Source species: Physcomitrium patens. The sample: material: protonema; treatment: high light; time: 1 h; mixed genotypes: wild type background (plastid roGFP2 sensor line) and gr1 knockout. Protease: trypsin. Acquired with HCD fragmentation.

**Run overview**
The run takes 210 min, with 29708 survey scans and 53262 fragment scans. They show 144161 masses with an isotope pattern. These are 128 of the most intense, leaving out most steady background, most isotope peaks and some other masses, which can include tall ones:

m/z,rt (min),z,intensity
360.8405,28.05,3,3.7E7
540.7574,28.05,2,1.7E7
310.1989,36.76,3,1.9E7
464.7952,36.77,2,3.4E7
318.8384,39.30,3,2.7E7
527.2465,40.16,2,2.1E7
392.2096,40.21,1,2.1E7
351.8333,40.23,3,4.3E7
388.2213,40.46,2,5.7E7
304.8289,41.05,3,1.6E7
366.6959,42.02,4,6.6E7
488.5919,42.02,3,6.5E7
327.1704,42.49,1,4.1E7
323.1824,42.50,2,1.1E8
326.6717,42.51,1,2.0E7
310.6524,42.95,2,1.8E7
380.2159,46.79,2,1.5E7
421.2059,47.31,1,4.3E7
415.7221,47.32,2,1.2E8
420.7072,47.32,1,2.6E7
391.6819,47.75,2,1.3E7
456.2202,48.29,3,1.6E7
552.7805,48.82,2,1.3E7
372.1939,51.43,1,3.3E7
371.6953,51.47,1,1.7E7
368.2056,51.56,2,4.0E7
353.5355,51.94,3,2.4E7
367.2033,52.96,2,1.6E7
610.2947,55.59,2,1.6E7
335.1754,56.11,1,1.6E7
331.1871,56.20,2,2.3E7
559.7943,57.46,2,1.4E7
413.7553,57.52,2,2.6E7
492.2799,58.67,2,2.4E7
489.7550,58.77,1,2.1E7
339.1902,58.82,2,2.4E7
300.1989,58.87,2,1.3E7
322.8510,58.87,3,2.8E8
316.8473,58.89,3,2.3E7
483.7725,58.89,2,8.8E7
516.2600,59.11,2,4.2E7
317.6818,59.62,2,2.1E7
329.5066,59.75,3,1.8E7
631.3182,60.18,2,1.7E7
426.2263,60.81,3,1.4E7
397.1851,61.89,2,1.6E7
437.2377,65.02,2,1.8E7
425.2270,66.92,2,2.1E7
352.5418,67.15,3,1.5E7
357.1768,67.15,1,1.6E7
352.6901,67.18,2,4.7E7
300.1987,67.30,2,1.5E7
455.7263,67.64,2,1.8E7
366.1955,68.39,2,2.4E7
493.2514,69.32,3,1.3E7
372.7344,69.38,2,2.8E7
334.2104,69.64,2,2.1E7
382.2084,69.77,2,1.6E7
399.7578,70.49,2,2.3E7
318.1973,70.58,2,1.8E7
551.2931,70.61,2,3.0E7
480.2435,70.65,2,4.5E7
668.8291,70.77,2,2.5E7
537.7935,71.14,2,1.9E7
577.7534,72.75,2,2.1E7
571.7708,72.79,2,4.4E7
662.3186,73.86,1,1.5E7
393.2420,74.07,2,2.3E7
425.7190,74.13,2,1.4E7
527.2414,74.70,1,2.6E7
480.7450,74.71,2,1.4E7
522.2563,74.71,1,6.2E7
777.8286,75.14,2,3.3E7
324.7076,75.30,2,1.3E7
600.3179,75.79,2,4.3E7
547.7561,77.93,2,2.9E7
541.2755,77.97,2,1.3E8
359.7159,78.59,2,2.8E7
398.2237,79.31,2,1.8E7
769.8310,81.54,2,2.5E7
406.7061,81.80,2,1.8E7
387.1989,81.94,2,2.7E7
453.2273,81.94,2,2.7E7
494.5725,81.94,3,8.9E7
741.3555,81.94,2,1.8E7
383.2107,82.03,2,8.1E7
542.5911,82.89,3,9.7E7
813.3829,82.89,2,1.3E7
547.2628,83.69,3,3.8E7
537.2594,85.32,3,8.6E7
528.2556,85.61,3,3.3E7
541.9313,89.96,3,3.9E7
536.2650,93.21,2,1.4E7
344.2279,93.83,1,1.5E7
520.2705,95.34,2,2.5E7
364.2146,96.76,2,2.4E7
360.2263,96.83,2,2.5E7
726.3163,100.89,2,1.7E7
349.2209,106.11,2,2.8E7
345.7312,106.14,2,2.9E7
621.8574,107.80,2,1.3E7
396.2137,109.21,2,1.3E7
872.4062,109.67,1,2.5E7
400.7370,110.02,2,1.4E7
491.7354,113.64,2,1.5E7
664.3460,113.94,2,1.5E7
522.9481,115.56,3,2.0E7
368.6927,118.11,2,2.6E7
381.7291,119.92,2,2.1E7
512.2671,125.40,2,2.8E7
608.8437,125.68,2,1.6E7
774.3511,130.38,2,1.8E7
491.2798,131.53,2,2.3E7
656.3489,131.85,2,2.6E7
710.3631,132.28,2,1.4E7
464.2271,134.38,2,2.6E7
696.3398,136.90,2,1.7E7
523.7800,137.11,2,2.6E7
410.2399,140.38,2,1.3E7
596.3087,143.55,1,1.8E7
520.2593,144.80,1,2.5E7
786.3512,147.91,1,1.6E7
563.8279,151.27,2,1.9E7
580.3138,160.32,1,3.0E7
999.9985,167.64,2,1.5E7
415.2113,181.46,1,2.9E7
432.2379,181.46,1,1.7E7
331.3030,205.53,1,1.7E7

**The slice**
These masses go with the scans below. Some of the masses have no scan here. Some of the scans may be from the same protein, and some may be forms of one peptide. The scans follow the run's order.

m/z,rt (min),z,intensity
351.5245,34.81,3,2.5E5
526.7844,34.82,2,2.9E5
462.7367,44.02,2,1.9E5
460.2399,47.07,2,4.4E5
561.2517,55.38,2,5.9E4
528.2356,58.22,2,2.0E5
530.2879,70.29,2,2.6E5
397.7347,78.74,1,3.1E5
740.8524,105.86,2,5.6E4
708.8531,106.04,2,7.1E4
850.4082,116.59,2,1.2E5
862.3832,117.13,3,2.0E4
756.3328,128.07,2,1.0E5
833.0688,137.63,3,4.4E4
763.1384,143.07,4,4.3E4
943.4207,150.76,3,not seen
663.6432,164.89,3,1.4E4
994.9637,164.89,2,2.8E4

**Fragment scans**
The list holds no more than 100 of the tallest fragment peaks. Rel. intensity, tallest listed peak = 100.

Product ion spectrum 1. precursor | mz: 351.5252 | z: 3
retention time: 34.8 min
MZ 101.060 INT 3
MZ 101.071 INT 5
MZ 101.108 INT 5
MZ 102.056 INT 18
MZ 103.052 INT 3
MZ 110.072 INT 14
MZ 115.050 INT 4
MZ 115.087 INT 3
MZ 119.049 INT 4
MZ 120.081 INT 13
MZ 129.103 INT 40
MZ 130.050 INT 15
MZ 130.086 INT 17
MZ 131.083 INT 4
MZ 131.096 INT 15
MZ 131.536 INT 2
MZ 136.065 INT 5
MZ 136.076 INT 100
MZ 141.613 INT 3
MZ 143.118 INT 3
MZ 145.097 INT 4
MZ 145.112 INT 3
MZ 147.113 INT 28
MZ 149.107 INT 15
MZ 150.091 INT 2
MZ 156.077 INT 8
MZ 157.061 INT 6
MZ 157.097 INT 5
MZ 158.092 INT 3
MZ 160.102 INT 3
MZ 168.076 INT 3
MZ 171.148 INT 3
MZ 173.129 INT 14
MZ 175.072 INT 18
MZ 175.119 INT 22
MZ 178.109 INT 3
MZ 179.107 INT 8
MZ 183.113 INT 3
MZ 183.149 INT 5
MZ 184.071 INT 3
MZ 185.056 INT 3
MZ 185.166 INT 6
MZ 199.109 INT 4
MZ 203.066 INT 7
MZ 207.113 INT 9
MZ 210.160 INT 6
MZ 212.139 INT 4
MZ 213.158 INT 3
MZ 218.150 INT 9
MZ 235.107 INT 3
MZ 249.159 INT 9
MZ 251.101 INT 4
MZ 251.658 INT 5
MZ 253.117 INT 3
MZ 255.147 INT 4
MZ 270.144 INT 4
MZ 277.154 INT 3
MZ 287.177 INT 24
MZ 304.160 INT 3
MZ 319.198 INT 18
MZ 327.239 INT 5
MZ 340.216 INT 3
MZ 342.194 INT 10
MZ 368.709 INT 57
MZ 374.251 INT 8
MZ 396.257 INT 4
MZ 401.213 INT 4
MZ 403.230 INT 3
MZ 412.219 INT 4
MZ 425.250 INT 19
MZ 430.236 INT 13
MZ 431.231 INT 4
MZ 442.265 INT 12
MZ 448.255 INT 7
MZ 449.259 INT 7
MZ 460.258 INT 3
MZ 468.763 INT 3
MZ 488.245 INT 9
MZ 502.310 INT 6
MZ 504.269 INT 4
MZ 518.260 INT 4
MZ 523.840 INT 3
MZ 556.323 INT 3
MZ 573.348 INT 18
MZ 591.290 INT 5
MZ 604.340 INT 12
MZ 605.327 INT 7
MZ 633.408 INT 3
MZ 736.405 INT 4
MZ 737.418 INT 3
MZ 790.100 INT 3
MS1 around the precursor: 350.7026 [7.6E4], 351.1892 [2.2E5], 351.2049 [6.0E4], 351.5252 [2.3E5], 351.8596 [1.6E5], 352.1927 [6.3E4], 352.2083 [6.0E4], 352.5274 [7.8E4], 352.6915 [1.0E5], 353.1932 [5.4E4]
Hits:
1. KVVDYETAK - confident, 99%
Protein: Rab1/RabD-family small GTPase (LOC112289771, A0A7I4AJL0)
Matched peaks: {"101.11": "a1", "102.06": "E immonium", "129.10": "y1-H2O", "130.09": "y1-NH3", "136.08": "Y immonium", "147.11": "y1", "160.10": "y3 2+", "210.16": "b2-H2O", "218.15": "y2", "319.20": "y3", "327.24": "b3", "442.27": "b4", "605.33": "b5"}

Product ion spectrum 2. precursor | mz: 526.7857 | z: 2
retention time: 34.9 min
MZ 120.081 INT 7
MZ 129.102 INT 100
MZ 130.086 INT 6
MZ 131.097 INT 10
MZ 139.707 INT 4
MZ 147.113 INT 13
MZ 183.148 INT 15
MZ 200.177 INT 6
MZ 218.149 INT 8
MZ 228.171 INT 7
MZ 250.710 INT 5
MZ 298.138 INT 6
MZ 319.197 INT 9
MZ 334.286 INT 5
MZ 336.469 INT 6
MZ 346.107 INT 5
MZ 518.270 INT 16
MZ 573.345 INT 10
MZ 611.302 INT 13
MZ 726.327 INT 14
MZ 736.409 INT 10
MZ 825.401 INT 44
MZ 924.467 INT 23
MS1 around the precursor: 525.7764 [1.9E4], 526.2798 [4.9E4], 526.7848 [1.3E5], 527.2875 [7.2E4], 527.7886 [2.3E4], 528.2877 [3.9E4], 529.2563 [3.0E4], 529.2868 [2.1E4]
Same neutral mass as scan 1, at another charge and at about the same time. The peaks in common include scan 1's y1, y2 and y3.
Hits:
1. KVVDYETAK - confident, 99%
Protein: Rab1/RabD-family small GTPase (LOC112289771, A0A7I4AJL0)
Matched peaks: {"129.10": "y1-H2O", "130.09": "y1-NH3", "147.11": "y1", "200.18": "a2", "218.15": "y2", "228.17": "b2", "319.20": "y3", "518.27": "precursor-NH3 2+", "611.30": "y5", "726.33": "y6", "825.40": "y7", "924.47": "y8"}

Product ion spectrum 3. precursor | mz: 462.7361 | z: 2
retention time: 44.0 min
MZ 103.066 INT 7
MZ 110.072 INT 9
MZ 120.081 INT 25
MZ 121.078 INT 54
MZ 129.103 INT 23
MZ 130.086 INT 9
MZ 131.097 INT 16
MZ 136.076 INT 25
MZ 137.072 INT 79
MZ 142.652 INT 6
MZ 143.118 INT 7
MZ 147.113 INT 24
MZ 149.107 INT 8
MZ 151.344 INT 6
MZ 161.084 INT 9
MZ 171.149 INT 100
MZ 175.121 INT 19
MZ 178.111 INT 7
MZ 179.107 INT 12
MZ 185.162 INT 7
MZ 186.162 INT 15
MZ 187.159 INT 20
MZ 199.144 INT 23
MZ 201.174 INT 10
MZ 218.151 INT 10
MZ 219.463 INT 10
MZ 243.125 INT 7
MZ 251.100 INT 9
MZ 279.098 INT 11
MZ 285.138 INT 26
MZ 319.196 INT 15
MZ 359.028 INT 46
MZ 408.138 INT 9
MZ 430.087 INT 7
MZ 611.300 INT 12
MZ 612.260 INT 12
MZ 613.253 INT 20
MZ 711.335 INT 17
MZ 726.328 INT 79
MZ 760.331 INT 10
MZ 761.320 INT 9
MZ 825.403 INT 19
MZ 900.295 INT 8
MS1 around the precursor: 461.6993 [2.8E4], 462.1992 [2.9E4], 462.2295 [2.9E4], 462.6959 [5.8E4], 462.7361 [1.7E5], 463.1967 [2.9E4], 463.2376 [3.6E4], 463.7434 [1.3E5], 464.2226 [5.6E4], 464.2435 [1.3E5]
Compared with scan 1, the neutral mass is about 128.10 Da lighter. The peaks in common include that scan's y1, y2 and y3. Shifted by that mass: scan 1's b3 to 199.14 (b2 here).
Hits:
1. VVDYETAK - confident, 99%
Protein: Rab1/RabD-family small GTPase (LOC112289771, A0A7I4AJL0)
Matched peaks: {"129.10": "y1-H2O", "130.09": "y1-NH3", "136.08": "Y immonium", "147.11": "y1", "171.15": "a2", "199.14": "b2", "218.15": "y2", "319.20": "y3", "408.14": "int. DYE", "611.30": "y5", "726.33": "y6", "825.40": "y7"}

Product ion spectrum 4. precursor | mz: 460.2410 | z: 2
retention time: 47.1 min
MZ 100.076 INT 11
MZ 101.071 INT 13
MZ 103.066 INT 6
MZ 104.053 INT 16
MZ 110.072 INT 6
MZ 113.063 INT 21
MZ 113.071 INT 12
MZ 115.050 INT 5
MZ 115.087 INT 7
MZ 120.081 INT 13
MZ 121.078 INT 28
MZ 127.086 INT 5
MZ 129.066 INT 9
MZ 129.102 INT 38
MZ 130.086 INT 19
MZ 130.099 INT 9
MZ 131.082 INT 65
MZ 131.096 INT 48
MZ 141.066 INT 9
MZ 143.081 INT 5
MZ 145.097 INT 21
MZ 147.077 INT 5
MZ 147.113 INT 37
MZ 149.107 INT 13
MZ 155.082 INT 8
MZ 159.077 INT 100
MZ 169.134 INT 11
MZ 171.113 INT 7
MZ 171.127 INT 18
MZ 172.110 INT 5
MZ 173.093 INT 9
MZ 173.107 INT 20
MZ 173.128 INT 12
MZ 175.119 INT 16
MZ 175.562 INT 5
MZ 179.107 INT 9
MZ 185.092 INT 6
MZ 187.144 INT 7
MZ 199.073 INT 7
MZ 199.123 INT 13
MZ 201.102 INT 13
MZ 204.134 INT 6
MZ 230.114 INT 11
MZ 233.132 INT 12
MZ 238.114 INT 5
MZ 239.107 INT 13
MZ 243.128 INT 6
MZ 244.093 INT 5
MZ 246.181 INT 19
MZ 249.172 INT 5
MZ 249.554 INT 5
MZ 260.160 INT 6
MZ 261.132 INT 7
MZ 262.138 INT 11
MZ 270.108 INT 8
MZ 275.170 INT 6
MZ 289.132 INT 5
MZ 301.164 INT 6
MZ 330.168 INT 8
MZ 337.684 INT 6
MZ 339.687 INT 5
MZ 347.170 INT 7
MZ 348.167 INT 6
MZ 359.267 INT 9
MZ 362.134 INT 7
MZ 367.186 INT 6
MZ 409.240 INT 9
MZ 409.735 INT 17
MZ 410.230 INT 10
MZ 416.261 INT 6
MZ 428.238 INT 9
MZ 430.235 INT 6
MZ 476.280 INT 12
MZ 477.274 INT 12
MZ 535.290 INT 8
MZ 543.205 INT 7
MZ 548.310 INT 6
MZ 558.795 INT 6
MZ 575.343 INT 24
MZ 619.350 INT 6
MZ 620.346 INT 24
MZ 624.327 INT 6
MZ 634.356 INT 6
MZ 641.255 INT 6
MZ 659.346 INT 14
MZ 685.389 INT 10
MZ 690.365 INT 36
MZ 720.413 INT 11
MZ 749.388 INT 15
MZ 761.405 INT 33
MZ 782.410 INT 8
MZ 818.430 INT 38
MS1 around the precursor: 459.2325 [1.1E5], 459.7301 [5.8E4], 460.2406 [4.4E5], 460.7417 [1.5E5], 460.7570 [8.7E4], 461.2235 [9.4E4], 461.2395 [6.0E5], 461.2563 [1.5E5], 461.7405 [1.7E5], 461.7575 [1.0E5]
Hits:
1. TGADSELVK - confident, 99%
Protein: Peptidase M16C associated domain-containing protein (LOC112282483, A0A2K1KI97)
Matched peaks: {"129.10": "y1-H2O", "130.09": "y1-NH3", "131.08": "a2", "141.07": "b2-H2O", "147.11": "y1", "159.08": "b2", "230.11": "b3", "244.09": "int. GAD", "246.18": "y2", "330.17": "int. SEL", "359.27": "y3", "543.21": "b6-H2O", "575.34": "y5", "690.37": "y6", "761.41": "y7", "818.43": "y8"}
Probably mixed in: ATDVM(+15.99)IAGK/2 at m/z 461.24, with b2 173.09, y2 204.13, y3 275.17, y5 535.29, y6 634.36, y7 749.39

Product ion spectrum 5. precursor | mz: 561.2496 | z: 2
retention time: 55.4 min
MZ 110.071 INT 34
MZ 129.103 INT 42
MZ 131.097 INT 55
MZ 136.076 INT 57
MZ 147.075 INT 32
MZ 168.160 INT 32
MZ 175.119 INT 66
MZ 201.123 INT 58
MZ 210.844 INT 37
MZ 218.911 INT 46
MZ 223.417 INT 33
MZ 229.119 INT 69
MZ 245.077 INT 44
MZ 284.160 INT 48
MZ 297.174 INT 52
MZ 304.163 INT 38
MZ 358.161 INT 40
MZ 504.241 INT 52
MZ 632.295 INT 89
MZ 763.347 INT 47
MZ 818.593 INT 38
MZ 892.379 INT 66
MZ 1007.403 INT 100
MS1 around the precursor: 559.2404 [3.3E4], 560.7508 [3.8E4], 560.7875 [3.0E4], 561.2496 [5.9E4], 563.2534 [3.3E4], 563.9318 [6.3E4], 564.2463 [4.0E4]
Hits:
1. IDEMQEAER isolated at M+1 - confident, 99%
Protein: Peptidase M16C associated domain-containing protein (LOC112282483, A0A2K1KI97)
Matched peaks: {"175.12": "y1", "201.12": "a2", "229.12": "b2", "245.08": "int. DE", "304.16": "y2", "358.16": "b3", "504.24": "y4", "632.30": "y5", "763.35": "y6", "892.38": "y7", "1007.40": "y8"}

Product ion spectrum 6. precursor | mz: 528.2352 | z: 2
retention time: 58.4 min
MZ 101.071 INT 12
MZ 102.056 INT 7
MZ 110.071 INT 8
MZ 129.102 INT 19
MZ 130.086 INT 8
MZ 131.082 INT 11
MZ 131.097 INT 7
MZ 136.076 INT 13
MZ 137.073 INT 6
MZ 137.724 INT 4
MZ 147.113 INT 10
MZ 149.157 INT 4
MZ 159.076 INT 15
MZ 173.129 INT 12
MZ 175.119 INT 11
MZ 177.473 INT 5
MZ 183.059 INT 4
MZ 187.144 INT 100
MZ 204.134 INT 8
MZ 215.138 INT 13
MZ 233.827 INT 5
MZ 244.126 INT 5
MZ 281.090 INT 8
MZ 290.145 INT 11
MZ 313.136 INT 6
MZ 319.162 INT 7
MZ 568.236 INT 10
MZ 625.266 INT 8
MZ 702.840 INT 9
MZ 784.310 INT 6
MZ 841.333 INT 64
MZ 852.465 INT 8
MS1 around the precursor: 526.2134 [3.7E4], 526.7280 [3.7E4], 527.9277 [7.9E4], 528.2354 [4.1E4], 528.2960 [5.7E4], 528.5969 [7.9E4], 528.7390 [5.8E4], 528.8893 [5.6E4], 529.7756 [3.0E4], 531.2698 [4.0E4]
Hits:
1. TLGTDYDDR - confident, 99%
Protein: Prohibitin (LOC112285744, A9U1A6)
Matched peaks: {"131.08": "int. GT-CO", "136.08": "Y immonium", "159.08": "int. GT", "175.12": "y1", "187.14": "a2", "215.14": "b2", "290.15": "y2", "568.24": "y4", "784.31": "y6", "841.33": "y7"}

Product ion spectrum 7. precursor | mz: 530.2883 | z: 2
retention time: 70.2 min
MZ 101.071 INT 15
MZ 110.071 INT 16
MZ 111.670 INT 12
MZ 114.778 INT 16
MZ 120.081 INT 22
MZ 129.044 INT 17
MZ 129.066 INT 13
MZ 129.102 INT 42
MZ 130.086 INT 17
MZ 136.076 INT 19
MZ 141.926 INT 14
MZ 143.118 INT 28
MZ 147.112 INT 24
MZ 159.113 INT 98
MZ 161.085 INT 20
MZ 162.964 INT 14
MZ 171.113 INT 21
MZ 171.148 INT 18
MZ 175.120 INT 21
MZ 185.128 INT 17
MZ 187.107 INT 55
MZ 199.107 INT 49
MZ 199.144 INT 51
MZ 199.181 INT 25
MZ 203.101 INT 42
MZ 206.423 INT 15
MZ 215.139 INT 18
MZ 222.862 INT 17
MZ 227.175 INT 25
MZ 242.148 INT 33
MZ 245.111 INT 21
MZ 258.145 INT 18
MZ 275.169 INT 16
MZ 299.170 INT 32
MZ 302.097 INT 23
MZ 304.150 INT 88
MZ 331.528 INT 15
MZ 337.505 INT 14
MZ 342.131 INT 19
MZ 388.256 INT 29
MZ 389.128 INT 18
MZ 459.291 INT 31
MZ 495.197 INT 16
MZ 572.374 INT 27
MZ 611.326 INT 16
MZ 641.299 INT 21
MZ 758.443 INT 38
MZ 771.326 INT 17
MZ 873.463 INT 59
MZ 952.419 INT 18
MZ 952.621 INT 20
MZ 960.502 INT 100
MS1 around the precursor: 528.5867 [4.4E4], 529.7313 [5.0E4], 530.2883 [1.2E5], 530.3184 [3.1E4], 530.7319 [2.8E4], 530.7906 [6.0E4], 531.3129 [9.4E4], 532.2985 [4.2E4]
Hits:
1. VSDGEIALQK - confident, 99%
Protein: RCK N-terminal domain-containing protein (LOC112288568, A0A2K1JTR1)
Matched peaks: {"101.07": "Q immonium", "129.10": "y1-H2O", "130.09": "y1-NH3", "147.11": "y1", "159.11": "a2", "187.11": "b2", "258.15": "y2-NH3", "275.17": "y2", "302.10": "int. DGE", "388.26": "y3", "389.13": "int. SDGE", "459.29": "y4", "572.37": "y5", "758.44": "y7", "873.46": "y8", "960.50": "y9"}

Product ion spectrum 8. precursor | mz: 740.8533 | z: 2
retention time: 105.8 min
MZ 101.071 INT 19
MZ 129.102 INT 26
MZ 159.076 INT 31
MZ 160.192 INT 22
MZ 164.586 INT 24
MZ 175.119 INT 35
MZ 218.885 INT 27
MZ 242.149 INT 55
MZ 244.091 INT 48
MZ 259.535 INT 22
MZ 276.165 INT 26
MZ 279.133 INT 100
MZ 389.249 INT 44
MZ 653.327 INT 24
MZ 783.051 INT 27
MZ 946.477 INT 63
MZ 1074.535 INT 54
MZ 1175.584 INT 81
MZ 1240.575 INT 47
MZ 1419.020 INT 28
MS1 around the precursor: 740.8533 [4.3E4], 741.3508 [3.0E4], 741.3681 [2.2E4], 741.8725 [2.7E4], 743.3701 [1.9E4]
Hits:
1. ASM(+15.99)TQEDLAELTR - confident, 99%
Protein: Peptidase M16C associated domain-containing protein (LOC112282483, A0A2K1KI97)
Matched peaks: {"101.07": "Q immonium", "159.08": "b2", "175.12": "y1", "276.17": "y2", "389.25": "y3", "946.48": "y8", "1074.54": "y9", "1175.58": "y10"}

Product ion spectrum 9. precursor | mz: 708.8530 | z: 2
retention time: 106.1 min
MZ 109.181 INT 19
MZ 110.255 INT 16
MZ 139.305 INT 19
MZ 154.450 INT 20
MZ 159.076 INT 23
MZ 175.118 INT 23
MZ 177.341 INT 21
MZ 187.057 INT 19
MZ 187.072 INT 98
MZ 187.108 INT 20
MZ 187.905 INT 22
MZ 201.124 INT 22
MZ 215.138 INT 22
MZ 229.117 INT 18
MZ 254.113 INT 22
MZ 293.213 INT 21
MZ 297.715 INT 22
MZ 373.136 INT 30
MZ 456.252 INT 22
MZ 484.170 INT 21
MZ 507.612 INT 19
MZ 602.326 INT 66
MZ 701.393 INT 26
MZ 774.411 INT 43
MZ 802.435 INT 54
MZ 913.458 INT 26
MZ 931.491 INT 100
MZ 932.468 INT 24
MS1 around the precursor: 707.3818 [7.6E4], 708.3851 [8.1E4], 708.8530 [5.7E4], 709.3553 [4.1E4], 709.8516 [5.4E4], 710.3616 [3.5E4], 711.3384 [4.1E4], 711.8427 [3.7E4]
Hits:
1. GEADIETVGLQER - confident, 99%
Protein: RCK N-terminal domain-containing protein (LOC112288568, A0A2K1JTR1)
Matched peaks: {"159.08": "a2", "175.12": "y1", "187.07": "b2", "201.12": "int. TV", "229.12": "int. DI", "373.14": "b4", "602.33": "y5", "701.39": "y6", "802.44": "y7", "913.46": "y8-H2O", "931.49": "y8"}

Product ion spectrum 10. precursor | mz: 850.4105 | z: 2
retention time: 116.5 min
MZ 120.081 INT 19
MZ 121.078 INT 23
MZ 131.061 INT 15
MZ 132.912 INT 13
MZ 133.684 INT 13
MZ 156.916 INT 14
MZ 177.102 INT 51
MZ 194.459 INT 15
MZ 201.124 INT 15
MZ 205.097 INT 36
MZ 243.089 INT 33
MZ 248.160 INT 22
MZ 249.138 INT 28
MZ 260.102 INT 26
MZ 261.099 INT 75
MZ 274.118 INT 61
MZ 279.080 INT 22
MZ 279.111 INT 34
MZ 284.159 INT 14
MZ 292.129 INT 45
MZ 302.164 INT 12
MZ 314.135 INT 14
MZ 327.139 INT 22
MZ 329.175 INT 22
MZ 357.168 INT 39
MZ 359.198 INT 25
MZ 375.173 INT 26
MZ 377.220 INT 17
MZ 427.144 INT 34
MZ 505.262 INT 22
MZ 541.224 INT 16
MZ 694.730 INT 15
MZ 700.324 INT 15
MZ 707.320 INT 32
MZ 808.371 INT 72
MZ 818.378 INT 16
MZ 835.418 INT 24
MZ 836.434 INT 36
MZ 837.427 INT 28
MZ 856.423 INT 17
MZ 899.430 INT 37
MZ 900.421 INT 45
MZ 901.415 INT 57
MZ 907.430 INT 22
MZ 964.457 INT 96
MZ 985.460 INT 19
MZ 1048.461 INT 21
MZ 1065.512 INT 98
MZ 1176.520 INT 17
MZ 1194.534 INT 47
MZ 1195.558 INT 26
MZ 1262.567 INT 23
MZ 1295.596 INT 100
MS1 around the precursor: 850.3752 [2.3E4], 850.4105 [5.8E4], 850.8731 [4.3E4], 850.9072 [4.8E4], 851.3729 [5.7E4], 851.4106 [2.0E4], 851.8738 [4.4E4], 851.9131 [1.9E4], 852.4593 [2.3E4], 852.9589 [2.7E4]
Hits:
1. GFSLTETGVTSDEQTK - fairly confident, 90%
Protein: EF-hand domain-containing protein (LOC112279966, A0A2K1KT83)
Matched peaks: {"120.08": "F immonium", "177.10": "a2", "201.12": "int. SL", "205.10": "b2", "248.16": "y2", "274.12": "b3-H2O", "292.13": "b3", "359.20": "y3-NH3", "505.26": "y4", "707.32": "y6", "808.37": "y7", "907.43": "y8", "964.46": "y9", "1065.51": "y10", "1194.53": "y11", "1195.56": "b12", "1295.60": "y12"}

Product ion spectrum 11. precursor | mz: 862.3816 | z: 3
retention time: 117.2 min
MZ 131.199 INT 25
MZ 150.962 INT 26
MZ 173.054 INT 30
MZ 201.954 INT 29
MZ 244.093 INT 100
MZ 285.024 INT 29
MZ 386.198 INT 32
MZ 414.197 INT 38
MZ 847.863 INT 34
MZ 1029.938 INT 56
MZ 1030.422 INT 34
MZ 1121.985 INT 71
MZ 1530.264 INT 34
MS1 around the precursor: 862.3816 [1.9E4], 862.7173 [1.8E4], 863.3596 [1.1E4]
Hits:
1. N(+0.98)GAVAIDSQSSDHHGWDFEAQNAK - tentative, 60%
Protein: EF-hand domain-containing protein (LOC112279966, A0A2K1KT83), if the peptide is right
Matched peaks: {"173.05": "b2", "244.09": "b3", "414.20": "b5", "1029.94": "y18 2+", "1121.99": "y20 2+"}

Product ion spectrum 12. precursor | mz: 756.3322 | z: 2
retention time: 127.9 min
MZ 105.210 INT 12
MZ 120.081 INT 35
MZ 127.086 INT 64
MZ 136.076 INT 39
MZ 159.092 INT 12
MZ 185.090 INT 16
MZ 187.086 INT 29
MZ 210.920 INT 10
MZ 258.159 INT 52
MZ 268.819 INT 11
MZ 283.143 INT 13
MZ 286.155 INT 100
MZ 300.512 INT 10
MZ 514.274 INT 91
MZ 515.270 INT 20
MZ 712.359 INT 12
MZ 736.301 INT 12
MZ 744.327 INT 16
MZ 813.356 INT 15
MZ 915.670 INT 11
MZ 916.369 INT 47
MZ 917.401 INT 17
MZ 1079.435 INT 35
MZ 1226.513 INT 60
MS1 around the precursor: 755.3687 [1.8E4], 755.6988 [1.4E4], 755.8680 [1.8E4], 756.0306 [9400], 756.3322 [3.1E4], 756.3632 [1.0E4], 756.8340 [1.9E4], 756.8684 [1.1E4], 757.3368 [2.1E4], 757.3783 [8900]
Hits:
1. VWFYGDDDPNQR - fairly confident, 90%
Protein: Peptidase M16C associated domain-containing protein (LOC112282483, A0A2K1KI97)
Matched peaks: {"120.08": "F immonium", "136.08": "Y immonium", "159.09": "W immonium", "258.16": "a2", "286.16": "b2", "514.27": "y4", "744.33": "y6", "916.37": "y8", "1079.44": "y9", "1226.51": "y10"}

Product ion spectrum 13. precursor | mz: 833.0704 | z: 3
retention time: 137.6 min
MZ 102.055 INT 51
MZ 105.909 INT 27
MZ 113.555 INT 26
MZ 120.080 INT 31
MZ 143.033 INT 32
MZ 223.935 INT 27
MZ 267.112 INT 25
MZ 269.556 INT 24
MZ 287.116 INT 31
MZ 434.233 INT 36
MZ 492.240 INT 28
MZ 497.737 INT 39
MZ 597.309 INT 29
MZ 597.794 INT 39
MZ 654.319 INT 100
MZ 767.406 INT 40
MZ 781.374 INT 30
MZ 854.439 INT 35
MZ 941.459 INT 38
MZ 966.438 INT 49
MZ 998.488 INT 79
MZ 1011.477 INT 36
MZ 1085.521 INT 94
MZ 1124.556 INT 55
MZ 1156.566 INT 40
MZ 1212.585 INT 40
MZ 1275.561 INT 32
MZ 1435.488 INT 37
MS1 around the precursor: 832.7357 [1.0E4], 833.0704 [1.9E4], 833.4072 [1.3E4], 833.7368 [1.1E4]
Hits:
1. SNHLSELTELSEASGSSLGYGTTR isolated at M+1 - confident, 99%
Protein: RCK N-terminal domain-containing protein (LOC112288568, A0A2K1JTR1)
Matched peaks: {"102.06": "E immonium", "434.23": "y4", "497.74": "b9-NH3 2+", "597.31": "y5", "597.79": "b11-NH3 2+", "654.32": "y6", "767.41": "y7", "781.37": "b7", "854.44": "y8", "941.46": "y9", "998.49": "y10", "1011.48": "b9", "1085.52": "y11", "1124.56": "b10", "1156.57": "y12"}

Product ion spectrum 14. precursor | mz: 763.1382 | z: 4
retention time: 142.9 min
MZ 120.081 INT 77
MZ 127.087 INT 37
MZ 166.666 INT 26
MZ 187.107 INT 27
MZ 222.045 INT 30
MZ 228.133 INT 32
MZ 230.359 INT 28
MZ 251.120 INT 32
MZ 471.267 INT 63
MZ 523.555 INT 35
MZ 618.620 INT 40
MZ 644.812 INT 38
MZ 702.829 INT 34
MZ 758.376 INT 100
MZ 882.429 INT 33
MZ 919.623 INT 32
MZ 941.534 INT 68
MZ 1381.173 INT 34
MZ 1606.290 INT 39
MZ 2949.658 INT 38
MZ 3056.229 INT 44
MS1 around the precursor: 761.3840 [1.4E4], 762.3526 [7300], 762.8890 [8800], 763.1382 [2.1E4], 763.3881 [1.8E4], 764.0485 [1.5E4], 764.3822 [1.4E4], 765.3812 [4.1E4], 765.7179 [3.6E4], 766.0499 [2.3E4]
Hits:
1. VSHLTHQQNWGNLFTASGEPNEEVLLK isolated at M+1 - tentative, 60%
Protein: EF-hand domain-containing protein (LOC112279966, A0A2K1KT83), if the peptide is right
Matched peaks: {"120.08": "F immonium", "187.11": "b2", "228.13": "int. NL", "471.27": "y8 2+", "644.81": "b11 2+", "758.38": "b13 2+", "882.43": "b15 2+", "941.53": "y8"}

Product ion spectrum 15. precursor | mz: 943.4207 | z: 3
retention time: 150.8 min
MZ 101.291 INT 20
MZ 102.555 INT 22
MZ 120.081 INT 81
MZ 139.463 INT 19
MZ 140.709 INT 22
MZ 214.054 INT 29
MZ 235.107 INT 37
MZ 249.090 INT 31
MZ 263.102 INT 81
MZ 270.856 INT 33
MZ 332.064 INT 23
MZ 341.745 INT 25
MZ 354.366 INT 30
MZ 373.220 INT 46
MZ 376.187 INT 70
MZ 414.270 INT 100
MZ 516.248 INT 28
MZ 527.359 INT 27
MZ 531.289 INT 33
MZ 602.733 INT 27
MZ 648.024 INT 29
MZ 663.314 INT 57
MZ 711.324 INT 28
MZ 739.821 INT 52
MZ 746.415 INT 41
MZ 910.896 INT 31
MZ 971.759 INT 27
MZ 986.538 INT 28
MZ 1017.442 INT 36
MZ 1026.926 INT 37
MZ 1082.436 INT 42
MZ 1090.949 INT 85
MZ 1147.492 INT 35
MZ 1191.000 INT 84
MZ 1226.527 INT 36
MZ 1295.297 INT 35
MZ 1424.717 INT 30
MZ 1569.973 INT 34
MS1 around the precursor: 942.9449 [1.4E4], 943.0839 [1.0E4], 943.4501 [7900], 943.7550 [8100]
Hits:
1. FDLASLEEDSIEDEEDDESKGTPTR isolated at M+1 - fairly confident, 90%
Protein: EF-hand domain-containing protein (LOC112279966, A0A2K1KT83)
Matched peaks: {"120.08": "F immonium", "235.11": "a2", "263.10": "b2", "373.22": "y3", "376.19": "b3", "516.25": "b5-H2O", "531.29": "y5", "739.82": "y13 2+", "746.42": "y7", "1082.44": "y19-NH3 2+", "1090.95": "y19 2+", "1147.49": "y20 2+", "1191.00": "y21 2+", "1226.53": "y22 2+"}

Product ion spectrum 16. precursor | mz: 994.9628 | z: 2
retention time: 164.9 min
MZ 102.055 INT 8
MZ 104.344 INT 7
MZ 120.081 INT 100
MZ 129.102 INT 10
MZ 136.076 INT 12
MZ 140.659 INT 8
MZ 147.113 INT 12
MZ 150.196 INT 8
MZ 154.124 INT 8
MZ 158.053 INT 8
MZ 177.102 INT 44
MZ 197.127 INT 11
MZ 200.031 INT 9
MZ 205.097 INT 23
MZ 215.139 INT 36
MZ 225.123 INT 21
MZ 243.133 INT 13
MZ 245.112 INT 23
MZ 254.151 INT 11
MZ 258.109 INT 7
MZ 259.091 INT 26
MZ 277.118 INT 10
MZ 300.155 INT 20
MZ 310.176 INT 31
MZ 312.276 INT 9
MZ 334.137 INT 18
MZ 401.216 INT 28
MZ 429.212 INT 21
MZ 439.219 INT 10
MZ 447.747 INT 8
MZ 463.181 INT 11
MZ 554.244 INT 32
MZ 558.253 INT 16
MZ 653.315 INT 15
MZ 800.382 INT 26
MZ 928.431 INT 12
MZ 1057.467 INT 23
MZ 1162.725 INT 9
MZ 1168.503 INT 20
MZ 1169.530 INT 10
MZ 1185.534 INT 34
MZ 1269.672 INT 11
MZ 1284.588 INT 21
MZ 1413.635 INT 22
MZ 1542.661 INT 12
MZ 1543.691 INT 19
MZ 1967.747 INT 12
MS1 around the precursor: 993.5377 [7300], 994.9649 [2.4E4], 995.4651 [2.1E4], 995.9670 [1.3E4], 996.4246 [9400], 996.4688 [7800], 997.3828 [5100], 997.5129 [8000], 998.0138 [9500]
Hits:
1. ELGFEEVQEQFVDEYK - confident, 99%
Protein: Peptidase M16C associated domain-containing protein (LOC112282483, A0A2K1KI97)
Matched peaks: {"102.06": "a1", "120.08": "F immonium", "129.10": "y1-H2O", "136.08": "Y immonium", "147.11": "y1", "177.10": "int. GF-CO", "205.10": "int. GF", "215.14": "a2", "225.12": "b2-H2O", "243.13": "b2", "258.11": "int. QE", "259.09": "int. EE", "277.12": "int. FE", "300.16": "b3", "310.18": "y2", "334.14": "int. GFE", "429.21": "b4-H2O", "439.22": "y3", "463.18": "int. GFEE", "554.24": "y4", "558.25": "b5-H2O", "653.32": "y5", "800.38": "y6", "928.43": "y7", "1057.47": "y8", "1168.50": "y9-NH3", "1185.53": "y9", "1284.59": "y10", "1413.64": "y11"}

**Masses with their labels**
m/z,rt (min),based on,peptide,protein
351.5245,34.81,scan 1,KVVDYETAK,Rab1/RabD-family small GTPase (A0A7I4AJL0)
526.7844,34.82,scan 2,KVVDYETAK,Rab1/RabD-family small GTPase (A0A7I4AJL0)
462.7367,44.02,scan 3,VVDYETAK,Rab1/RabD-family small GTPase (A0A7I4AJL0)
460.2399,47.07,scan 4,TGADSELVK,Peptidase M16C associated domain-containing protein (A0A2K1KI97)
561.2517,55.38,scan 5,IDEMQEAER isolated at M+1,Peptidase M16C associated domain-containing protein (A0A2K1KI97)
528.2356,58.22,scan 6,TLGTDYDDR,Prohibitin (A9U1A6)
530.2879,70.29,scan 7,VSDGEIALQK,RCK N-terminal domain-containing protein (A0A2K1JTR1)
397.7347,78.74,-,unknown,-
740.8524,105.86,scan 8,ASM(+15.99)TQEDLAELTR,Peptidase M16C associated domain-containing protein (A0A2K1KI97)
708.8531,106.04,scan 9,GEADIETVGLQER,RCK N-terminal domain-containing protein (A0A2K1JTR1)
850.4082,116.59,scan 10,GFSLTETGVTSDEQTK,EF-hand domain-containing protein (A0A2K1KT83)
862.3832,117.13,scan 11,N(+0.98)GAVAIDSQSSDHHGWDFEAQNAK (uncertain),"EF-hand domain-containing protein (A0A2K1KT83), if the peptide is right"
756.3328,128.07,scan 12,VWFYGDDDPNQR,Peptidase M16C associated domain-containing protein (A0A2K1KI97)
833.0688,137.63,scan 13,SNHLSELTELSEASGSSLGYGTTR isolated at M+1,RCK N-terminal domain-containing protein (A0A2K1JTR1)
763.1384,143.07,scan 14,VSHLTHQQNWGNLFTASGEPNEEVLLK isolated at M+1 (uncertain),"EF-hand domain-containing protein (A0A2K1KT83), if the peptide is right"
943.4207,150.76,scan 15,FDLASLEEDSIEDEEDDESKGTPTR isolated at M+1,EF-hand domain-containing protein (A0A2K1KT83)
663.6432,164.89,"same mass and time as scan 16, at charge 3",ELGFEEVQEQFVDEYK,Peptidase M16C associated domain-containing protein (A0A2K1KI97)
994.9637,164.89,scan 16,ELGFEEVQEQFVDEYK,Peptidase M16C associated domain-containing protein (A0A2K1KI97)

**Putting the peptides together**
- Scans 1, 2 and 3: 2 peptides of Rab1/RabD-family small GTPase (LOC112289771, A0A7I4AJL0). These scans cover residues 131-139 of its 206 residues.
- Scans 4, 5, 8, 12 and 16: 5 peptides of Peptidase M16C associated domain-containing protein (LOC112282483, A0A2K1KI97). These scans cover residues 97-121, 324-335, 577-585 and 591-603 of its 1081 residues.
- Scans 7, 9 and 13: 3 peptides of RCK N-terminal domain-containing protein (LOC112288568, A0A2K1JTR1). These scans cover residues 278-290, 378-387 and 1172-1195 of its 1226 residues.
- Scans 10 and 15: 2 peptides of EF-hand domain-containing protein (LOC112279966, A0A2K1KT83). These scans cover residues 209-224 and 430-454 of its 614 residues. Scans 11 and 14 may belong here too.